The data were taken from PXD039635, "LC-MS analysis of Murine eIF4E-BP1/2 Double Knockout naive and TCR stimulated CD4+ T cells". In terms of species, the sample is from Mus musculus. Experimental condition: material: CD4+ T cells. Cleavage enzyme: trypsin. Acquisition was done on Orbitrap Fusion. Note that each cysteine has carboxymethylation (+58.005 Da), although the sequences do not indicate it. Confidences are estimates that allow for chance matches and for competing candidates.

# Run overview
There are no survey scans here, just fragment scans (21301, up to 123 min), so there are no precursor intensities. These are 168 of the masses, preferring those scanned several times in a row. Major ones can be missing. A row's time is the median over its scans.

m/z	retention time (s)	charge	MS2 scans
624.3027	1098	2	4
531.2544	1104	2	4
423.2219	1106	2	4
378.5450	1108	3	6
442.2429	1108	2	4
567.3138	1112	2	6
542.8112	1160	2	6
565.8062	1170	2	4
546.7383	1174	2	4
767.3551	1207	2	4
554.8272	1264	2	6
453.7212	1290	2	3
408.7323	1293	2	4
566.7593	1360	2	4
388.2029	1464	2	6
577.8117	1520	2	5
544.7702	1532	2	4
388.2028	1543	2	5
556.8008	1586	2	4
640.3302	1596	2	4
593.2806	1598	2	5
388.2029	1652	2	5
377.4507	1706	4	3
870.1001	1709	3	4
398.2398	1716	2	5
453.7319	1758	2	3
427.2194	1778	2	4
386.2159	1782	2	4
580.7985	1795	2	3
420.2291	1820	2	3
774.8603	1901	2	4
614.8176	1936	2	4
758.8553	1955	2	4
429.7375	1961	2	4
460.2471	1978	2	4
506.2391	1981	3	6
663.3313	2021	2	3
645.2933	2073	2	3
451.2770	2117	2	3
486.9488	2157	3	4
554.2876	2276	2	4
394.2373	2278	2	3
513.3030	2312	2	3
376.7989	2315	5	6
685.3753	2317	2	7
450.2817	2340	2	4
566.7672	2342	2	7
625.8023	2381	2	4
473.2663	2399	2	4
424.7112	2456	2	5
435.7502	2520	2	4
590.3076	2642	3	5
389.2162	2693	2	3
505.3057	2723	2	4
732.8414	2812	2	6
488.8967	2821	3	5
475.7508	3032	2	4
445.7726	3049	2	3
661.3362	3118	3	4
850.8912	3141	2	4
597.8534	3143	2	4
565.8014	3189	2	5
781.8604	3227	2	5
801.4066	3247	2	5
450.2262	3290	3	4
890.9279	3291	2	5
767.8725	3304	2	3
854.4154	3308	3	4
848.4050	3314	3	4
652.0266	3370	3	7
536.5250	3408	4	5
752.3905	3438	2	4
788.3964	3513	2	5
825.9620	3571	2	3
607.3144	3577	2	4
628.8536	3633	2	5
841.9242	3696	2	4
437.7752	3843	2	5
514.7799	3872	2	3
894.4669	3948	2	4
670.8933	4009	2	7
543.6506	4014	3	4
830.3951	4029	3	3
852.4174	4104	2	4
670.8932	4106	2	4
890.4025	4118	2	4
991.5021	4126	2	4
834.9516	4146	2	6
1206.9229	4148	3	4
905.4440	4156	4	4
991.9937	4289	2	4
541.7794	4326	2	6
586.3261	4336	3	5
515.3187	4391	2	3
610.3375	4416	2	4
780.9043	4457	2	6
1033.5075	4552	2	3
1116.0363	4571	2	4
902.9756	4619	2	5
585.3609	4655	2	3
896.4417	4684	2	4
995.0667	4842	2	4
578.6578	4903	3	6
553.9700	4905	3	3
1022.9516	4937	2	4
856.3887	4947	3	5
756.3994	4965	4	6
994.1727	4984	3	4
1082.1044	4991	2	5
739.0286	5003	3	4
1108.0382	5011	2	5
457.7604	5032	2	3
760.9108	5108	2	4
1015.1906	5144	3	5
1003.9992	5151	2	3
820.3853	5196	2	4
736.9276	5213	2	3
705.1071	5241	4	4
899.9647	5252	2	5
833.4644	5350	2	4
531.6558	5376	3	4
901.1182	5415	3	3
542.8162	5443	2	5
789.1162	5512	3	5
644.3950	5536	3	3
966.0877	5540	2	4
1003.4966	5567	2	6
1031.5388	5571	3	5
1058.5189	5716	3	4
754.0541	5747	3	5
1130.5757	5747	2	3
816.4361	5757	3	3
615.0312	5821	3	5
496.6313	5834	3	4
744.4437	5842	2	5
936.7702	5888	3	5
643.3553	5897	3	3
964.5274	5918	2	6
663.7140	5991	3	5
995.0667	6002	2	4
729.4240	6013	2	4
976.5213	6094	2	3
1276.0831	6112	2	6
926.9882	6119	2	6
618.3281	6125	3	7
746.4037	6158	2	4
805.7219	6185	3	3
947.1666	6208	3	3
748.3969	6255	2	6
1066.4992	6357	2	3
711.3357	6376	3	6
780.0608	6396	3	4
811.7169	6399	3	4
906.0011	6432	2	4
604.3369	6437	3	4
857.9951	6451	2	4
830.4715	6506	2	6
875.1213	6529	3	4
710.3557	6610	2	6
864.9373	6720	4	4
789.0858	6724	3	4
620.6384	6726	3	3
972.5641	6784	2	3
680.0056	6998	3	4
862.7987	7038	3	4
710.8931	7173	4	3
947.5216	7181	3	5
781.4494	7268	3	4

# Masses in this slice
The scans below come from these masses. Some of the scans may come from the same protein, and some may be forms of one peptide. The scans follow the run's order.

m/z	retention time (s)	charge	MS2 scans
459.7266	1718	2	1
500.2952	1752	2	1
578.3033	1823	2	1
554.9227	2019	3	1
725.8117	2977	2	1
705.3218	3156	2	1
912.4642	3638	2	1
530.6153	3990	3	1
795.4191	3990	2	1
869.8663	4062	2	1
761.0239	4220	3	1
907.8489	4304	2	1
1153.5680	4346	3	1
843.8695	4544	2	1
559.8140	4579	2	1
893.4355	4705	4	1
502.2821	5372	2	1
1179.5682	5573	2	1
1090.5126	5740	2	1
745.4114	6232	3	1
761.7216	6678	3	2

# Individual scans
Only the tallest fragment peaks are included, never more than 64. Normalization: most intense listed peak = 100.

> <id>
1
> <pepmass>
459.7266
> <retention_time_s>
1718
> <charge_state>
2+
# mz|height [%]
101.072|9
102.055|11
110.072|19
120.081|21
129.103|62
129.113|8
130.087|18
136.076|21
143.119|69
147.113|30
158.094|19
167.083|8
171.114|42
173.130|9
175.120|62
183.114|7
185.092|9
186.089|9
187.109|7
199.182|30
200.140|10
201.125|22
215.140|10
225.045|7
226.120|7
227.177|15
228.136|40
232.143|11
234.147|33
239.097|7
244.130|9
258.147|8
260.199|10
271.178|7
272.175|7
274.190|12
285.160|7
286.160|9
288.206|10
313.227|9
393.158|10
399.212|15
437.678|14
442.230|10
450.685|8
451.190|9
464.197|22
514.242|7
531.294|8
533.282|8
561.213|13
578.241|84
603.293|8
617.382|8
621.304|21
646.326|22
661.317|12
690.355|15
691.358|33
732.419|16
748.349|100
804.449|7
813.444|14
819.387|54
Fragment assignments: y1 +R at 175.120 | y2 +G at 232.143 | y3 +C at 393.158 | y4 +A at 464.197 | y5 +N at 578.241 | y7 +GI at 748.349 | y8 +A at 819.387 | b2 +VA at 171.114 | b3 +G at 228.136 | y1-NH3 at 158.094 | y5-NH3 at 561.213 | a2 at 143.119 | a3 at 200.140 | int(NA) at 186.089 | int(GIN) at 285.160 | immonium R at 129.113
Suggested sequence: VAGINACGR
Confidence: 99%

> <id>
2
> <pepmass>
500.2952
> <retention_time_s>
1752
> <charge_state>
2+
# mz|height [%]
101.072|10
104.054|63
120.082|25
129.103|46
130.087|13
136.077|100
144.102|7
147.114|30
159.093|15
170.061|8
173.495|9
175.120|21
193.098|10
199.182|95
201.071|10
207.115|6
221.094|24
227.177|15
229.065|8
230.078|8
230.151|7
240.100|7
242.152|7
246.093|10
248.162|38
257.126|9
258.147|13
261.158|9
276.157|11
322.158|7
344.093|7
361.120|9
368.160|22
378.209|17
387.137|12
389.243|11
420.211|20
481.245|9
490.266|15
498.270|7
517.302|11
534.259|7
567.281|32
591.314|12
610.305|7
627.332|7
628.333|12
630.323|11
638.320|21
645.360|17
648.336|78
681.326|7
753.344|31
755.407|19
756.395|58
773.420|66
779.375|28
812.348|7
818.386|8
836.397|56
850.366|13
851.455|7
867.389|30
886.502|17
Fragment assignments: y1 +K at 147.114 | y2 +E at 276.157 | y3 +L at 389.243 | y4 +Q at 517.302 | y5 +Q at 645.360 | y6 +Q at 773.420 | y7 +I at 886.502 | b2 +LI at 227.177 | y1-H2O at 129.103 | y1-NH3 at 130.087 | y2-H2O at 258.147 | y5-NH3 at 628.333 | y6-H2O at 755.407 | y6-NH3 at 756.395 | y6-H2O(2+) at 378.209 | a2 at 199.182 | int(IQQQ) at 498.270 | immonium Q at 101.072
Suggested sequence: LIQQQLEK
Confidence: 99%
Probable co-eluting peptide: MNDAFGDTK, charge 2, m/z 499.72; its peaks: b2 at 246.093 | y2 at 248.162 | b3 at 361.120 | y4 at 420.211 | y5 at 567.281 | y6 at 638.320 | y7 at 753.344 | y8 at 867.389

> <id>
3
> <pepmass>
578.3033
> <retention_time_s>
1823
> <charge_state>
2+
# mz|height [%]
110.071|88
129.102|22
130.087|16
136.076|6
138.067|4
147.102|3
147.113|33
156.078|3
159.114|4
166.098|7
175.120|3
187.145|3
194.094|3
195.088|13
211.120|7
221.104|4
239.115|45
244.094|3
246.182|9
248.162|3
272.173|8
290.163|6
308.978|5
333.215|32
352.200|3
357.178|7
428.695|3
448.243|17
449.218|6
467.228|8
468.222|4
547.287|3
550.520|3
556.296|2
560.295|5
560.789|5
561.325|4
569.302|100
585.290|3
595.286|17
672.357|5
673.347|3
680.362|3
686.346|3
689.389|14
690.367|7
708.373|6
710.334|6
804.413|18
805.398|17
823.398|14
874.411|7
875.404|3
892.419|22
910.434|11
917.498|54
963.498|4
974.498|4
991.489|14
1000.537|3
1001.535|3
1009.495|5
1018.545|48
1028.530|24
Fragment assignments: y1 +K at 147.113 | y2 +V at 246.182 | y7 at 917.498 | y8 +T at 1018.545 | b2 +HT at 239.115 | b7 at 910.434 | b8 +V at 1009.495 | y1-H2O at 129.102 | y1-NH3 at 130.087 | y8-H2O at 1000.537 | b2-H2O at 221.104 | b7-H2O at 892.419 | b8-H2O at 991.489 | a2 at 211.120 | precursor-H2O(2+) at 569.302 | immonium H at 110.071 | y8-H2O+i at 1001.535
Suggested sequence: HTFCHLLVK
Confidence: 45%
Close rivals: something else, 55%

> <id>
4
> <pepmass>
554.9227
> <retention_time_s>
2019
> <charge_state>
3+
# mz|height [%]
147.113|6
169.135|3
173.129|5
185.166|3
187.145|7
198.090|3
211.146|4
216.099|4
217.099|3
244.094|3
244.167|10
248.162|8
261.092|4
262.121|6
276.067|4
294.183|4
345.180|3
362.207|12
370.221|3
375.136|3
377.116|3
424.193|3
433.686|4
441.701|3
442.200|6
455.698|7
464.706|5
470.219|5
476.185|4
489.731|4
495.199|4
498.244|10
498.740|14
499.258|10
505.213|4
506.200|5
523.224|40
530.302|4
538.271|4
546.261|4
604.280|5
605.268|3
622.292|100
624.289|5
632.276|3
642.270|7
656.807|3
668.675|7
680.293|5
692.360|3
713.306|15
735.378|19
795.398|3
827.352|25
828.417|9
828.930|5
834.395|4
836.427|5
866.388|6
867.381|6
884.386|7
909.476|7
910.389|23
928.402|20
Fragment assignments: y1 +K at 147.113 | y2 +T at 248.162 | y3 +N at 362.207 | y4 +C at 523.224 | y5 +V at 622.292 | y6 +I at 735.378 | y7 +T at 836.427 | b2 +FN at 262.121 | b4 +AH at 470.219 | b6 +GD at 642.270 | b7 +A at 713.306 | b8 +N at 827.352 | b9 +T at 928.402 | b9(2+) at 464.706 | y3-NH3 at 345.180 | y4-H2O at 505.213 | y4-NH3 at 506.200 | y5-H2O at 604.280 | y5-NH3 at 605.268 | y12-H2O(2+) at 656.807 | b9-H2O at 910.389 | b9-H2O(2+) at 455.698 | int(NT-H2O) at 198.090 | int(NT) at 216.099 | int(GDA) at 244.094 | int(VC) at 261.092 | int(CN) at 276.067 | int(VCN) at 375.136 | int(CNT) at 377.116 | int(VCNT) at 476.185
Suggested sequence: FNAHGDANTIVCNTK
Confidence: 99%

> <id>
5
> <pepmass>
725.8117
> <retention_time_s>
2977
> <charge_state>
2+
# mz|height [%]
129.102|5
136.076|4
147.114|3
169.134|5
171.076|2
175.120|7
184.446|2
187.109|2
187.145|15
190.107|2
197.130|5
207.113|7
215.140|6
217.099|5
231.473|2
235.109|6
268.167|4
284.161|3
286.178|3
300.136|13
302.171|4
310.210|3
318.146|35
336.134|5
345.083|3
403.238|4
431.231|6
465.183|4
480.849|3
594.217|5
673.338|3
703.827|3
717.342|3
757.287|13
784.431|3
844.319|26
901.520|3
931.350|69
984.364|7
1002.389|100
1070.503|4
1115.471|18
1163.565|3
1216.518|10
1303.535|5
Fragment assignments: y1 +R at 175.120 | y2 +C at 336.134 | y3 +E at 465.183 | y4 +E at 594.217 | y5 +Y at 757.287 | y6 +S at 844.319 | y7 +S at 931.350 | y8 +A at 1002.389 | y10 +TI at 1216.518 | y11 +S at 1303.535 | b2 +FS at 235.109 | y8-H2O at 984.364 | b2-H2O at 217.099 | b3-H2O at 318.146 | b4-H2O at 431.231 | a2 at 207.113 | int(TI-CO) at 187.145 | int(TI-H2O) at 197.130 | int(TI) at 215.140 | int(TIA-H2O) at 268.167 | int(STI-H2O) at 284.161 | int(TIA) at 286.178 | int(STI) at 302.171 | immonium Y at 136.076
Suggested sequence: FSTIASSYEECR
Confidence: 99%

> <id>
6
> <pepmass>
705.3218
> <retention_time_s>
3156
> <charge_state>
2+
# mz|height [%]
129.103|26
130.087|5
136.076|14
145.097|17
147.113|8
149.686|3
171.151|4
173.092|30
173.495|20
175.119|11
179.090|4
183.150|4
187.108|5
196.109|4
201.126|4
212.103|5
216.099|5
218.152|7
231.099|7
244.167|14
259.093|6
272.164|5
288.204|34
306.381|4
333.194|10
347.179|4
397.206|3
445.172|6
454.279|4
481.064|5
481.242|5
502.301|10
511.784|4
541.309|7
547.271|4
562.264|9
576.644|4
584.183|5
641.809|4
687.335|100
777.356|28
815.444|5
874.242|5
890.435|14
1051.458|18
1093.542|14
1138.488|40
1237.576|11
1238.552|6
Fragment assignments: y1 +K at 147.113 | y2 +W at 333.194 | y4 +ND at 562.264 | y6 +SQ at 777.356 | y7 +L at 890.435 | y8 +C at 1051.458 | y9 +S at 1138.488 | b2 +TA at 173.092 | b3 +V at 272.164 | y1-H2O at 129.103 | y1-NH3 at 130.087 | a2 at 145.097 | a3 at 244.167 | int(SQND) at 445.172
Suggested sequence: TAVSCLSQNDWK
Confidence: 99%

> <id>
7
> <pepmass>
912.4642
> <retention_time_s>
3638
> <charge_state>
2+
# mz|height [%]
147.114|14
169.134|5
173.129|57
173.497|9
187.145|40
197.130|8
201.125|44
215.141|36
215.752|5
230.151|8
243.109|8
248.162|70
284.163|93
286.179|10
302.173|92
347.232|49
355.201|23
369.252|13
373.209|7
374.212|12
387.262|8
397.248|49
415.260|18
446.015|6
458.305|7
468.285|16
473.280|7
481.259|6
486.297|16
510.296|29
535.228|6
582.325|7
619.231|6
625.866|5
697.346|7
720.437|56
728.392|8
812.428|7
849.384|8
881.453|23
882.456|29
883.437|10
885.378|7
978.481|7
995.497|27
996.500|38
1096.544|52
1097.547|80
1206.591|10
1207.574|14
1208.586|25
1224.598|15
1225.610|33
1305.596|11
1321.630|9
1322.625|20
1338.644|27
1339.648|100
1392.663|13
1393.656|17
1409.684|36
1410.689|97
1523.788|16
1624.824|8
Fragment assignments: y1 +K at 147.114 | y2 +T at 248.162 | y3 +V at 347.232 | y4 +Y at 510.296 | y6 +PL at 720.437 | y7 +C at 881.453 | y8 +N at 995.497 | y9 +T at 1096.544 | y10 +Q at 1224.598 | y11 +N at 1338.644 | y12 +A at 1409.684 | b2 +SI at 201.125 | b3 +T at 302.173 | b4 +I at 415.260 | b5 +A at 486.297 | b7 +NQ at 728.392 | y2-H2O at 230.151 | y10-H2O at 1206.591 | y10-NH3 at 1207.574 | y11-NH3 at 1321.630 | y12-NH3 at 1392.663 | b3-H2O at 284.163 | b4-H2O at 397.248 | b5-H2O at 468.285 | b6-H2O at 582.325 | b8-NH3 at 812.428 | a2 at 173.129 | a4 at 387.262 | int(IT-CO) at 187.145 | int(IT-H2O) at 197.130 | int(IT) at 215.141 | int(NQ) at 243.109 | int(TIA) at 286.179 | int(PLY) at 374.212 | int(PLYV) at 473.280 | int(CPLY) at 535.228 | y12-NH3+i at 1393.656
Suggested sequence: SITIANQTNCPLYVTK
Confidence: 99%

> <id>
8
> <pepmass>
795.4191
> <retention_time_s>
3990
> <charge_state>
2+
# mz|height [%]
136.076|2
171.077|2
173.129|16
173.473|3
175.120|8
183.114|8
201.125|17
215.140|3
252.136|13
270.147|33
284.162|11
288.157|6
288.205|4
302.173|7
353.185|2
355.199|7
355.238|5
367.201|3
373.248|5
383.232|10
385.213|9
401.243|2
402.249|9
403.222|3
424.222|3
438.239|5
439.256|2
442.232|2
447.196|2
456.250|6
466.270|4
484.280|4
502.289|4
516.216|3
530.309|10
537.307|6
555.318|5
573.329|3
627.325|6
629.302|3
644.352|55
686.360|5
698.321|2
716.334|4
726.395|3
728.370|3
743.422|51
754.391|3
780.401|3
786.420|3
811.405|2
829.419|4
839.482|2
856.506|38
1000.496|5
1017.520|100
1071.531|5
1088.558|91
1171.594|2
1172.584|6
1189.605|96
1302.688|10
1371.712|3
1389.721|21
Fragment assignments: y1 +R at 175.120 | y2 +L at 288.205 | y3 +N at 402.249 | y4 +Q at 530.309 | y5 +N at 644.352 | y6 +V at 743.422 | y7 +L at 856.506 | y8 +C at 1017.520 | y9 +A at 1088.558 | y10 +T at 1189.605 | y11 +L at 1302.688 | y12 +S at 1389.721 | b2 +VT at 201.125 | b3 +S at 288.157 | b4 +L at 401.243 | b5 +T at 502.289 | b6 +A at 573.329 | y5-NH3 at 627.325 | y6-NH3 at 726.395 | y7-NH3 at 839.482 | y8-NH3 at 1000.496 | y9-NH3 at 1071.531 | y10-H2O at 1171.594 | y10-NH3 at 1172.584 | y12-H2O at 1371.712 | y12-H2O(2+) at 686.360 | b2-H2O at 183.114 | b3-H2O at 270.147 | b4-H2O at 383.232 | b5-H2O at 484.280 | b6-H2O at 555.318 | b7-H2O at 716.334 | b8-H2O at 829.419 | a2 at 173.129 | a4 at 373.248 | precursor-H2O(2+) at 786.420 | int(LT) at 215.140 | int(TSL-H2O) at 284.162 | int(TSL) at 302.173 | int(TSLT) at 403.222 | int(LTAC) at 447.196
Suggested sequence: VTSLTACLVNQNLR
Confidence: 99%

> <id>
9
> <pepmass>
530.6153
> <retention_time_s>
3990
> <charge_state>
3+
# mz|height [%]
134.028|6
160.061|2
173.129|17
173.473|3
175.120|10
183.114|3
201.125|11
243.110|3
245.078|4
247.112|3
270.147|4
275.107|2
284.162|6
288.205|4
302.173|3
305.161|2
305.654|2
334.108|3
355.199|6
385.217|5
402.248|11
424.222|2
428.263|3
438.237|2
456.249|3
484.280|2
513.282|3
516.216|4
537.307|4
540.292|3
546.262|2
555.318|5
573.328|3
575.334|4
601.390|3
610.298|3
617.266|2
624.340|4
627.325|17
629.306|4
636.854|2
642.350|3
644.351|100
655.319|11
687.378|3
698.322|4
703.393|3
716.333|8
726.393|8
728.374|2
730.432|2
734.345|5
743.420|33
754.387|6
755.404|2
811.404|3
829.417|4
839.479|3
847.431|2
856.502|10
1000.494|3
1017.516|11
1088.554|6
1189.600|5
The same neutral mass as scan 8, in a different charge state and at about the same time. Recurring here: that scan's y2, y3, y5, y6, y7, y8, y9 and y10.
Fragment assignments: y1 +R at 175.120 | y2 +L at 288.205 | y3 +N at 402.248 | y5 +NQ at 644.351 | y6 +V at 743.420 | y7 +L at 856.502 | y8 +C at 1017.516 | y9 +A at 1088.554 | y10 +T at 1189.600 | b2 +VT at 201.125 | b6 at 573.328 | b7 +C at 734.345 | b8 +L at 847.431 | y4-NH3 at 513.282 | y5-NH3 at 627.325 | y6-NH3 at 726.393 | y7-NH3 at 839.479 | y8-NH3 at 1000.494 | b2-H2O at 183.114 | b3-H2O at 270.147 | b5-H2O at 484.280 | b6-H2O at 555.318 | b7-H2O at 716.333 | b8-H2O at 829.417 | a2 at 173.129 | int(NQ) at 243.110 | int(CL-CO) at 247.112 | int(CL) at 275.107 | int(TSL-H2O) at 284.162 | int(TSL) at 302.173 | int(TAC) at 334.108
Suggested sequence: VTSLTACLVNQNLR
Confidence: 99%

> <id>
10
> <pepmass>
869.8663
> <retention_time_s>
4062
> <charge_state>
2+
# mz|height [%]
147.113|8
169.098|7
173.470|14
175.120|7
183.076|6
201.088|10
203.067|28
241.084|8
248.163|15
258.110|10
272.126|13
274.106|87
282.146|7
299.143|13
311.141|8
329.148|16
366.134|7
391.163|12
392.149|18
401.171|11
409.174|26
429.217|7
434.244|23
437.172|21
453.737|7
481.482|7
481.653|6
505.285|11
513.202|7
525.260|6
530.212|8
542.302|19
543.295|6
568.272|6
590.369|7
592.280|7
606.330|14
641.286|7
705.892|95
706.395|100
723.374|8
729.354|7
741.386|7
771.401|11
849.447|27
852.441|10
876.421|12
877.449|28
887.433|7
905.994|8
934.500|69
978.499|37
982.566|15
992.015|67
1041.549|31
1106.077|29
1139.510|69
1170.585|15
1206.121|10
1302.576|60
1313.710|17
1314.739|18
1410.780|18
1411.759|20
Fragment assignments: y1 +K at 147.113 | y2 +T at 248.163 | y3 +W at 434.244 | y4 +A at 505.285 | y5 +T at 606.330 | y8 +GDV at 877.449 | y9 +T at 978.499 | y10 +C at 1139.510 | y11 +Y at 1302.576 | b2 +SD at 203.067 | b3 +A at 274.106 | b4 +Y at 437.172 | a4 at 409.174 | int(GDV) at 272.126 | int(DAYY) at 513.202
Suggested sequence: SDAYYCTGDVTAWTK
Confidence: 99%

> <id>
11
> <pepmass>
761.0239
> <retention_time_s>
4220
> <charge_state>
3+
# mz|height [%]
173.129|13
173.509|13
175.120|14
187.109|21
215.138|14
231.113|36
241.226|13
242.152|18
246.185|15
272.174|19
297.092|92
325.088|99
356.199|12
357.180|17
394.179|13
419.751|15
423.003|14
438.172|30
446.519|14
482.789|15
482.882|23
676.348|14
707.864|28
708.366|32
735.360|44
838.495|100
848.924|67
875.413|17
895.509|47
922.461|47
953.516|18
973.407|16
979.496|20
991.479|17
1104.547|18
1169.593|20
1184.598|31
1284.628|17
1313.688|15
Fragment assignments: y1 +R at 175.120 | y2 +P at 272.174 | y7 at 838.495 | y7(2+) at 419.751 | y8 +D at 953.516 | y10 +SE at 1169.593 | y11 +D at 1284.628 | y13(2+) +AN at 735.360 | y16(2+) +GGL at 848.924 | y17(2+) +F at 922.461 | b2 +CY at 325.088 | b3 +L at 438.172 | a2 at 297.092 | int(GLA) at 242.152
Suggested sequence: CYLFGGLANDSEDPKNNIPR
Confidence: 99%

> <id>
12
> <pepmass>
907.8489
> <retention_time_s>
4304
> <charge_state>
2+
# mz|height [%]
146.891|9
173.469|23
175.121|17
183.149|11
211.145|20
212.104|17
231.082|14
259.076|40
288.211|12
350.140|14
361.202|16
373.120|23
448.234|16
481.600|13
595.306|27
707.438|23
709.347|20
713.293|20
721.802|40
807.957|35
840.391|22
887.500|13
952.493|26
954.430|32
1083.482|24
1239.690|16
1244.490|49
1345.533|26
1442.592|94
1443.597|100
Fragment assignments: y1 +R at 175.121 | y2 +W at 361.202 | y3 +S at 448.234 | y4 +F at 595.306 | y5 +N at 709.347 | y6 +M at 840.391 | y7 +N at 954.430 | y8 +E at 1083.482 | y9 +C at 1244.490 | y10 +T at 1345.533 | y11 +P at 1442.592 | y11(2+) at 721.802 | b2 +CP at 259.076 | b3 +N at 373.120 | y11-NH3(2+) at 713.293 | a2 at 231.082 | int(PN) at 212.104 | y11+i at 1443.597
Suggested sequence: CPNPTCENMNFSWR
Confidence: 99%

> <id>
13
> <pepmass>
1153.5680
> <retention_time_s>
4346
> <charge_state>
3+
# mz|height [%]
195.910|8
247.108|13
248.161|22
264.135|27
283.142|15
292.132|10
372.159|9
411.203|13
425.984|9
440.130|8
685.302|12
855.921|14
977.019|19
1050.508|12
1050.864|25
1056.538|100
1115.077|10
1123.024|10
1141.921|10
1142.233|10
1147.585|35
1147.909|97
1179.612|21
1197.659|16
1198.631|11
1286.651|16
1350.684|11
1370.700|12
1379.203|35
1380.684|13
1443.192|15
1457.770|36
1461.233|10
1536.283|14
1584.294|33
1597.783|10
Fragment assignments: y2 +TK at 248.161 | y13 at 1197.659 | y15 +PY at 1457.770 | y20(2+) at 977.019 | y22(2+) +YL at 1115.077 | y23(2+) +E at 1179.612 | y25(2+) +DV at 1286.651 | y26(2+) +Q at 1350.684 | y27(2+) +G at 1379.203 | y28(2+) +Q at 1443.192 | y31(2+) +PAN at 1584.294 | y31(3+) at 1056.538 | b2 +QY at 292.132 | y27-NH3(2+) at 1370.700 | b3-NH3 at 372.159 | b6-NH3 at 685.302 | b20-NH3(2+) at 1123.024 | b31-NH3(2+) at 1597.783 | a2 at 264.135 | precursor-H2O(3+) at 1147.585 | precursor-NH3(3+) at 1147.909 | int(PAN) at 283.142 | int(PANQ) at 411.203
Suggested sequence: QYPANQGQDVEYLVTGTHPYPAGPGVALTADTK
Confidence: 90%

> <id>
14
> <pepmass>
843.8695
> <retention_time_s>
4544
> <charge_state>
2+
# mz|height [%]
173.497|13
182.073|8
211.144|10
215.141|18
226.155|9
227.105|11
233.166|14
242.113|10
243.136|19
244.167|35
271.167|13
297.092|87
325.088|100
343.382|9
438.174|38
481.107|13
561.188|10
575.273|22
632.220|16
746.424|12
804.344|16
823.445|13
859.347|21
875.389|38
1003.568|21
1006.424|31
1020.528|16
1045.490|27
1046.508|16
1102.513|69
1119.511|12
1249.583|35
Relative to scan 11, this peptide measures about 594.33 Da lighter. Shared peaks include scan 11's b2 and b3. Moved by the same mass: that scan's y7 to 244.167 (y2 here), y10 to 575.273 (y5 here).
Fragment assignments: y2 +PK at 244.167 | y5 +SED at 575.273 | y7 +ND at 804.344 | y8 +A at 875.389 | y10 +GL at 1045.490 | y11 +G at 1102.513 | y12 +F at 1249.583 | b2 +CY at 325.088 | b3 +L at 438.174 | y2-H2O at 226.155 | a2 at 297.092
Suggested sequence: CYLFGGLANDSEDPK
Confidence: 99%

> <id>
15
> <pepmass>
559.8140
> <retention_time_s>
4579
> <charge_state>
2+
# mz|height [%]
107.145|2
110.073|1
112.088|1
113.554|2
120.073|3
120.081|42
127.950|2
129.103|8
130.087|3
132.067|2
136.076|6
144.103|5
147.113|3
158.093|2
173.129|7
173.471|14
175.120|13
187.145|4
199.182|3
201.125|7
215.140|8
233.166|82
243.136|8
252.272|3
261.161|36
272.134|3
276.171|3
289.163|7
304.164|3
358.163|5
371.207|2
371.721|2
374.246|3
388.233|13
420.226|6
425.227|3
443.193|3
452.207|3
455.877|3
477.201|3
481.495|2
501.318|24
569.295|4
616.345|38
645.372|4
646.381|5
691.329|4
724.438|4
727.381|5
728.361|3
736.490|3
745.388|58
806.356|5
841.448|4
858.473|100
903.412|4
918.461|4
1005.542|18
Fragment assignments: y1 +R at 175.120 | y2 +N at 289.163 | y3 +V at 388.233 | y4 +I at 501.318 | y5 +D at 616.345 | y6 +E at 745.388 | y7 +L at 858.473 | y8 +F at 1005.542 | b2 +LF at 261.161 | b3 +L at 374.246 | y1-NH3 at 158.093 | y2-NH3 at 272.134 | y3-NH3 at 371.207 | y6-H2O at 727.381 | y6-NH3 at 728.361 | y7-NH3 at 841.448 | a2 at 233.166 | int(LE-CO) at 215.140 | int(LE) at 243.136 | int(LED) at 358.163 | immonium R-NH3 at 112.088 | immonium F at 120.081
Suggested sequence: LFLEDIVNR
Confidence: 99%

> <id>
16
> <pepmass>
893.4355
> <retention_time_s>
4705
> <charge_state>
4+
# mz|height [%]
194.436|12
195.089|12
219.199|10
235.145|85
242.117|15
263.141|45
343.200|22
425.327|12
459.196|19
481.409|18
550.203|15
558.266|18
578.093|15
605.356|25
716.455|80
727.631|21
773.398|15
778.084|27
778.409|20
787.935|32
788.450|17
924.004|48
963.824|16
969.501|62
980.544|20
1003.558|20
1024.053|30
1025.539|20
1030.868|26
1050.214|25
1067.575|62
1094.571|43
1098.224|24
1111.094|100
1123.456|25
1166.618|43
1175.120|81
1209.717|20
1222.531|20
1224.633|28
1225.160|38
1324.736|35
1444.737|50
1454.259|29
Fragment assignments: y6 at 716.455 | y10 at 1209.717 | y10(2+) at 605.356 | y11 +D at 1324.736 | y13(2+) +HI at 787.935 | y16(2+) +SNA at 924.004 | y17(2+) +L at 980.544 | y18(2+) +S at 1024.053 | y19(2+) +S at 1067.575 | y20(2+) +S at 1111.094 | y21(2+) +Q at 1175.120 | y26(3+) at 969.501 | y28(3+) +PS at 1030.868 | b2 +VY at 263.141 | b10 at 1123.456 | b11 +V at 1222.531 | y21-NH3(2+) at 1166.618 | y26-H2O(2+) at 1444.737 | a2 at 235.145 | int(GPS) at 242.117 | int(PSCL) at 459.196 | int(PSCLV) at 558.266
Suggested sequence: VYCGPSPSCLVQSSSLSNAHIDYTTKPAIIFR
Confidence: 90%

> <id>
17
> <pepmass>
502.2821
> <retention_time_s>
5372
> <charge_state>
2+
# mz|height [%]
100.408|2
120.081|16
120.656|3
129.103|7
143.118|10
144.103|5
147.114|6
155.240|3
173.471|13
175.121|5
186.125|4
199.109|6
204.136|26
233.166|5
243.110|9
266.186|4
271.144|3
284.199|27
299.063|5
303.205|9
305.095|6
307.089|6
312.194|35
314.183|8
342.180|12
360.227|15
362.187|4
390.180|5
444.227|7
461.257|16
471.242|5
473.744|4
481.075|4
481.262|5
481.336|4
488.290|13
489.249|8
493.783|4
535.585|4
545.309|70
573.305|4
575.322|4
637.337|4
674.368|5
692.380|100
Fragment assignments: y1 +K at 147.114 | y2 +G at 204.136 | y3 +V at 303.205 | y4 +G at 360.227 | y6 +AG at 488.290 | y7 +G at 545.309 | y1-H2O at 129.103 | y2-H2O at 186.125 | int(GAGG) at 243.110 | int(GGVG) at 271.144
Suggested sequence: VVM[Oxidation]LGAGGVGK
Confidence: 90%

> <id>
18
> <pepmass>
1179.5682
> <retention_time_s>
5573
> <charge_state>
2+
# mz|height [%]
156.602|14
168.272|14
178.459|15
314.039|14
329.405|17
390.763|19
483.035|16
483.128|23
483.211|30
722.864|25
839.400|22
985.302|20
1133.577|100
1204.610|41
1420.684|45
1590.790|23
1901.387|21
Fragment assignments: y9 at 1133.577 | y10 +A at 1204.610 | y12 +TD at 1420.684 | y14 +AV at 1590.790 | b8 at 839.400
Suggested sequence: ALYEGYAAVTDAPPECFLTLR
Confidence: 90%

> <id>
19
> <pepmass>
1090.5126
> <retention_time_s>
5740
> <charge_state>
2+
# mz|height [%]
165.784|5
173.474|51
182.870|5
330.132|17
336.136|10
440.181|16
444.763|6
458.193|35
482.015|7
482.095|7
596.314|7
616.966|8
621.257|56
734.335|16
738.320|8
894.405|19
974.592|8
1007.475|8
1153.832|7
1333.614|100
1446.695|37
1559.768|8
Fragment assignments: y2 +CR at 336.136 | y6 at 738.320 | y8 +GV at 894.405 | y9 +I at 1007.475 | y12 +PND at 1333.614 | y13 +L at 1446.695 | y14 +I at 1559.768 | b3 +[Acetyl]-ADT at 330.132 | b4 +Q at 458.193 | b5 +Y at 621.257 | b6 +I at 734.335 | b4-H2O at 440.181
Suggested sequence: [Acetyl]-ADTQYILPNDIGVSSLDCR
Confidence: 99%

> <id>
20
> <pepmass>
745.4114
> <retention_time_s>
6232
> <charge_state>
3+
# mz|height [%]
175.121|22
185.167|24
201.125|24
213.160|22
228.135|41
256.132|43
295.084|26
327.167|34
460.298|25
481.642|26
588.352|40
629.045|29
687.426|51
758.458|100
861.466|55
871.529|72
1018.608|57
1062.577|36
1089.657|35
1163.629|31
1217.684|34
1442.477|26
Fragment assignments: y1 +R at 175.121 | y4 +ATL at 460.298 | y5 +Q at 588.352 | y6 +V at 687.426 | y7 +A at 758.458 | y8 +L at 871.529 | y9 +F at 1018.608 | y10 +A at 1089.657 | y11 +Q at 1217.684 | b2 +LV at 213.160 | a2 at 185.167 | int(SI) at 201.125 | int(VQ) at 228.135
Suggested sequence: LVSITDPYQQAFLAVQATLR
Confidence: 90%

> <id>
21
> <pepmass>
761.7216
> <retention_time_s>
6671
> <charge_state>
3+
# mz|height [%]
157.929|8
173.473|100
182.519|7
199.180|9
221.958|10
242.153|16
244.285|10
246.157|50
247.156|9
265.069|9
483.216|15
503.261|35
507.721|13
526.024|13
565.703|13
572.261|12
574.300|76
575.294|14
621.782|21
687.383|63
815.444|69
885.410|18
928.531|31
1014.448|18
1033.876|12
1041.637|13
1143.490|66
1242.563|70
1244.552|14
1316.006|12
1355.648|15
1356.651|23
Fragment assignments: y2 +AR at 246.157 | y5 +AAD at 503.261 | y6 +A at 574.300 | y7 +L at 687.383 | y8 +Q at 815.444 | y9 +I at 928.531 | b8 at 885.410 | b9 +E at 1014.448 | b10 +E at 1143.490 | b11 +V at 1242.563 | b12 +L at 1355.648 | int(IQ) at 242.153 | b12+i at 1356.651
Suggested sequence: FPEDGPELEEVLIQLAAADAR
Confidence: 95%

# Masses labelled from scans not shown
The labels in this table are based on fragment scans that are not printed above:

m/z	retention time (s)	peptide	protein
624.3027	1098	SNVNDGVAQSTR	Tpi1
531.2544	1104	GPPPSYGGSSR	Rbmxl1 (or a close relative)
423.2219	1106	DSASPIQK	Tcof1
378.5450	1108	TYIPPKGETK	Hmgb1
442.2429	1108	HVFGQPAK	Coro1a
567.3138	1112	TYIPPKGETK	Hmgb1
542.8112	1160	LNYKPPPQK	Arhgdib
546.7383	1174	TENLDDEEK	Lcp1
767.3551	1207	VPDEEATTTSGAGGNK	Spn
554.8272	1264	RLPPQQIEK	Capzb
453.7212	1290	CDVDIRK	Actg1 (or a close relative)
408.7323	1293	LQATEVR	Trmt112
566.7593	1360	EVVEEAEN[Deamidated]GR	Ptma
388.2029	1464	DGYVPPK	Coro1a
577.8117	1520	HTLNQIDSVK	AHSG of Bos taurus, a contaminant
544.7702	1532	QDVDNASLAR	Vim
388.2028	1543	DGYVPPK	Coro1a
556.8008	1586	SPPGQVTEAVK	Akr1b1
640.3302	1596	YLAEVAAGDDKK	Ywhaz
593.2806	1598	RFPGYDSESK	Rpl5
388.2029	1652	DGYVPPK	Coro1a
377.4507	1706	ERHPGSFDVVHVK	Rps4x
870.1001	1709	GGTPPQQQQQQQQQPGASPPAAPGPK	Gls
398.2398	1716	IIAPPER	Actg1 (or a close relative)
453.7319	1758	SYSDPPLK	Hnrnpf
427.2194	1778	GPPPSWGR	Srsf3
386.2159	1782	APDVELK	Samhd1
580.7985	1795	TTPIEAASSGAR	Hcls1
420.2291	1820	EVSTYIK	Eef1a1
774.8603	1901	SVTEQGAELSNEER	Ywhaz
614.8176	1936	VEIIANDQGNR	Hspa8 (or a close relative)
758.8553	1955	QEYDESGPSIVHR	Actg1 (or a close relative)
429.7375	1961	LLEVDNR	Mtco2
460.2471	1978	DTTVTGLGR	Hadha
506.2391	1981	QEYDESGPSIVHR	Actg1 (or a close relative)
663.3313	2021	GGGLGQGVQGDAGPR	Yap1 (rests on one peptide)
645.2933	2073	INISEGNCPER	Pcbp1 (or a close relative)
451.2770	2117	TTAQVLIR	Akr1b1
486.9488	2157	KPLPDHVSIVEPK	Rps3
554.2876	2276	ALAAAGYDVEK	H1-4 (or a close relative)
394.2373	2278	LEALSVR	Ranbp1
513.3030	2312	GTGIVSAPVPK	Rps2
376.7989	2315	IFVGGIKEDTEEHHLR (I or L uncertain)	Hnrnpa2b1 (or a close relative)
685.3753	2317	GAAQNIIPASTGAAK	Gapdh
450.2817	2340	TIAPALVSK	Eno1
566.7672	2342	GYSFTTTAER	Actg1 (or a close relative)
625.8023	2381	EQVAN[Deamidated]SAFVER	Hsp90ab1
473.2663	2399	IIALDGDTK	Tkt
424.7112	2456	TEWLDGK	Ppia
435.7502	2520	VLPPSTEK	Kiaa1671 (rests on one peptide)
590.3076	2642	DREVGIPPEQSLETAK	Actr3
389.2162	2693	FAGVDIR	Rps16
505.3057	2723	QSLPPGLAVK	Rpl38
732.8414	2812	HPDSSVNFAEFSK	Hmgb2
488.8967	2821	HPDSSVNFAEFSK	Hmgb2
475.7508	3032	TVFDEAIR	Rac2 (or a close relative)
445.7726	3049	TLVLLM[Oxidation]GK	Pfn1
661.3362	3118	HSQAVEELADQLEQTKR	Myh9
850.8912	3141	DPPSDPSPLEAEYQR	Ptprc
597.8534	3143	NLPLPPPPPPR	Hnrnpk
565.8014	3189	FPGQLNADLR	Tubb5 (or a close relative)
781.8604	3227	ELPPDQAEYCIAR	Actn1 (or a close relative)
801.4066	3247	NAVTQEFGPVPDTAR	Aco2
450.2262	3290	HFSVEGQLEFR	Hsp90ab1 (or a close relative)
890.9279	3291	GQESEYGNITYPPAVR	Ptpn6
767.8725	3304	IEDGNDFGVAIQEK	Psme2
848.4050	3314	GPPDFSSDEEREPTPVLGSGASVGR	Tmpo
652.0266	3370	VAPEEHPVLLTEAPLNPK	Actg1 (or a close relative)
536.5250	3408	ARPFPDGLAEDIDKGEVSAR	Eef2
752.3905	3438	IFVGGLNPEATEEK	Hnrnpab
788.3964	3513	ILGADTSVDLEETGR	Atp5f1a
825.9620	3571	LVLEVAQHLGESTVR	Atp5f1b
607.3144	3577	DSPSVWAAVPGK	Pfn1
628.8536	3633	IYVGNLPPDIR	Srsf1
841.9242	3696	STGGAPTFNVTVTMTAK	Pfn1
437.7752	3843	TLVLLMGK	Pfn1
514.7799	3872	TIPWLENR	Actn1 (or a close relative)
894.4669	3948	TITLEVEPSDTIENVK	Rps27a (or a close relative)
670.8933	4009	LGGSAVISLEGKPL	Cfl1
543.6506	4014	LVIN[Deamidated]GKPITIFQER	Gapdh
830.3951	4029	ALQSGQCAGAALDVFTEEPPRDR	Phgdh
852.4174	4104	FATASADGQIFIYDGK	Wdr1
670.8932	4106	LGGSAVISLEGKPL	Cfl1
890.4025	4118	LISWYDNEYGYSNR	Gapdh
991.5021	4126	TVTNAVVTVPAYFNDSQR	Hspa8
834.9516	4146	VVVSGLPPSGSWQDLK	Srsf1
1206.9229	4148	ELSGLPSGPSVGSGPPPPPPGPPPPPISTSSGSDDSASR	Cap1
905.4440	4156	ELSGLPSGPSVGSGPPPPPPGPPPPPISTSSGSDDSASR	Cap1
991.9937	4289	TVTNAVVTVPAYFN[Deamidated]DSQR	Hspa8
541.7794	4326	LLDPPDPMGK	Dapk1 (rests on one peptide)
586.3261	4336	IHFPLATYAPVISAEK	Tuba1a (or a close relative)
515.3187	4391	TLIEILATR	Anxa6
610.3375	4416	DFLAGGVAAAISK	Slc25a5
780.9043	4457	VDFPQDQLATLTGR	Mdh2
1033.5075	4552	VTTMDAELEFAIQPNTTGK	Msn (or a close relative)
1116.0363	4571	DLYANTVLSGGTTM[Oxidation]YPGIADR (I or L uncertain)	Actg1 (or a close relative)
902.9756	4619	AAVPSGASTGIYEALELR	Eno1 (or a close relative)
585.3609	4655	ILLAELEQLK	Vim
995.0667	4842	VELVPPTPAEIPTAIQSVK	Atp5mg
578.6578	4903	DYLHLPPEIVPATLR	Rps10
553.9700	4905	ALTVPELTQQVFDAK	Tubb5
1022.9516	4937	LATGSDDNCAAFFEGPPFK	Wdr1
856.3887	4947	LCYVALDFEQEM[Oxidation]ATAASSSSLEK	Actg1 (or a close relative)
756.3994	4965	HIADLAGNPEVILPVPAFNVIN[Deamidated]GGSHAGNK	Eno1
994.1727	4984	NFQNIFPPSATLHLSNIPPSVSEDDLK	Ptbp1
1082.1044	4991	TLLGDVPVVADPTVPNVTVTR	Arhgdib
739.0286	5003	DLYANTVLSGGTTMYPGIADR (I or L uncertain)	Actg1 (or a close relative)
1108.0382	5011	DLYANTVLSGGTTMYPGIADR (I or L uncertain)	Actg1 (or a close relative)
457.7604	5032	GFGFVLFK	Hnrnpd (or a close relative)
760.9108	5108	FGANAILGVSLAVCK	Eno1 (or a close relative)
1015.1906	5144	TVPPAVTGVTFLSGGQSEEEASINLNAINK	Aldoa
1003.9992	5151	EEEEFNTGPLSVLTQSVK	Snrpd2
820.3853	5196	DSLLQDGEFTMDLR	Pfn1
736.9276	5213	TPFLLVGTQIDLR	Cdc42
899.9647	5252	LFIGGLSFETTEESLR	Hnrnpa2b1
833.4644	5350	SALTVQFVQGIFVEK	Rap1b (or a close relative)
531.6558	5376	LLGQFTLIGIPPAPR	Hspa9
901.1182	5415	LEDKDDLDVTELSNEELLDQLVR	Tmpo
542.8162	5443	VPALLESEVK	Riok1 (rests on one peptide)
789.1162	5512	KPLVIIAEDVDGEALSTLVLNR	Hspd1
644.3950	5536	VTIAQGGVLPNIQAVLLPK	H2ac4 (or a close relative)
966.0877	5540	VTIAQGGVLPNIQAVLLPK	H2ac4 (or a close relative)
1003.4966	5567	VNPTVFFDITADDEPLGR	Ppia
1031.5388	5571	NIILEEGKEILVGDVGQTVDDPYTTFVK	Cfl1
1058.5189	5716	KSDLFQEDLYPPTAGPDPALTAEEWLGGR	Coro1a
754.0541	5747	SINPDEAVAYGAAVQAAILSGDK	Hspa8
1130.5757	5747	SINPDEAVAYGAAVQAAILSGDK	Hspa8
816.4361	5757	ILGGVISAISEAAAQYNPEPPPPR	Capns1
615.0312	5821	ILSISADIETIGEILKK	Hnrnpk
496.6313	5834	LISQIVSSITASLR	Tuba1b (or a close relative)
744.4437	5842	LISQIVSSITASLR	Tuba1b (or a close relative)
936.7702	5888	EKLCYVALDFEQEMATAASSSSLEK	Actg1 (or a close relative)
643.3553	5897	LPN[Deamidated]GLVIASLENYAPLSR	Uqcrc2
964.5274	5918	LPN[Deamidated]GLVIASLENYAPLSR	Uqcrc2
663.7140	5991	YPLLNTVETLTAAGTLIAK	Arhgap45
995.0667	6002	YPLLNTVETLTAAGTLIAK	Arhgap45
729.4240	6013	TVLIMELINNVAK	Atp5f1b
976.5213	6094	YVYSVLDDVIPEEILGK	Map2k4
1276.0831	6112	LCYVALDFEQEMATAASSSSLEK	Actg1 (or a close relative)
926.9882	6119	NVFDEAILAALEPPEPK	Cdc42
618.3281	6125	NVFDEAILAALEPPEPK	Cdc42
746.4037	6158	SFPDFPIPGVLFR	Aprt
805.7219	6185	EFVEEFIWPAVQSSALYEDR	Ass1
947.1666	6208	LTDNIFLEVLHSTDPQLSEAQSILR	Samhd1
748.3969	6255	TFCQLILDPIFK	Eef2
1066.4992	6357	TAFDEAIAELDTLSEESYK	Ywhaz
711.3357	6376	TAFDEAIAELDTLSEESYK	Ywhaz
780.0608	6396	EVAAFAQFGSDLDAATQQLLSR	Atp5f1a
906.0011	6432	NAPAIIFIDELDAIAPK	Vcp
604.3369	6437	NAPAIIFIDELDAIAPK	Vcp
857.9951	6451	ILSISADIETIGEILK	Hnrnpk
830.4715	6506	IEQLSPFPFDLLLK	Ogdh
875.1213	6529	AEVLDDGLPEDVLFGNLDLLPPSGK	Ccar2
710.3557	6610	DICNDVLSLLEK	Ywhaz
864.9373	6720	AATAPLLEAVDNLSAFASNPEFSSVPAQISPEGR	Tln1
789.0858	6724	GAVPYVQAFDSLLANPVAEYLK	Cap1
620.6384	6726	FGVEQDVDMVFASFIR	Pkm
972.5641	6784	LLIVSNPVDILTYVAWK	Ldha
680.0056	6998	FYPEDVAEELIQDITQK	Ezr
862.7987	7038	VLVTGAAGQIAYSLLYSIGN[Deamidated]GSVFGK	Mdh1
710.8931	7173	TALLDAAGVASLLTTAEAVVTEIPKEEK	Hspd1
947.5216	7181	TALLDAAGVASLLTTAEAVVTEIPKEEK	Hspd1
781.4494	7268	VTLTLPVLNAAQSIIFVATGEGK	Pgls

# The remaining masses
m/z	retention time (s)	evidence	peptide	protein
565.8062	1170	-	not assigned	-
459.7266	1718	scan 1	VAGINACGR	Hcfc1
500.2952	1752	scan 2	LIQQQLEK	Srprb
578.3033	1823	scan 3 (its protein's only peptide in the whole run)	HTFCHLLVK (only a guess)	Cdiptos, if the peptide is right (rests on one peptide)
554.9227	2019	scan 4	FNAHGDANTIVCNTK	Lgals1
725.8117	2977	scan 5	FSTIASSYEECR	Dpp3
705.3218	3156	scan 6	TAVSCLSQNDWK	Dcun1d1
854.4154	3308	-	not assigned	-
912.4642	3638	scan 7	SITIANQTNCPLYVTK	Dpysl2
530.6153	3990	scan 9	VTSLTACLVNQNLR	Thy1
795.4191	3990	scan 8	VTSLTACLVNQNLR	Thy1
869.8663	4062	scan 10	SDAYYCTGDVTAWTK	Parp1
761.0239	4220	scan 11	CYLFGGLANDSEDPKNNIPR	Hcfc1
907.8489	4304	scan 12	CPNPTCENMNFSWR	Fus
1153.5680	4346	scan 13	QYPANQGQDVEYLVTGTHPYPAGPGVALTADTK	Plrg1
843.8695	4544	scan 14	CYLFGGLANDSEDPK	Hcfc1
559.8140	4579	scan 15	LFLEDIVNR	Ly75
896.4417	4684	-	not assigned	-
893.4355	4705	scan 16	VYCGPSPSCLVQSSSLSNAHIDYTTKPAIIFR	Hcfc1
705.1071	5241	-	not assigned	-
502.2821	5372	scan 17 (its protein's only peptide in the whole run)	VVM[Oxidation]LGAGGVGK	Rit2 (rests on one peptide)
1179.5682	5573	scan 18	ALYEGYAAVTDAPPECFLTLR	Dpp3
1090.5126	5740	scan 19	[Acetyl]-ADTQYILPNDIGVSSLDCR	Dpp3
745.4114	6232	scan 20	LVSITDPYQQAFLAVQATLR	Ly75
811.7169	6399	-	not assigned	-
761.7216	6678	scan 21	FPEDGPELEEVLIQLAAADAR	Dpp3

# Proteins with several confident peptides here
- Scans 1, 11, 14 and 16: 4 peptides of Host cell factor 1 (Hcfc1, Q61191). These scans cover residues 149-168, 1876-1884 and 1961-1992 of its 2045 residues.
- Scans 5, 18, 19 and 21: 4 peptides of Dipeptidyl peptidase 3 (Dpp3, Q99KK7). These scans cover residues 2-20, 499-510, 639-659 and 704-724 of its 738 residues.
- Scans 15 and 20: 2 peptides of Lymphocyte antigen 75 (Ly75, Q60767). These scans cover residues 1139-1158 and 1440-1448 of its 1723 residues.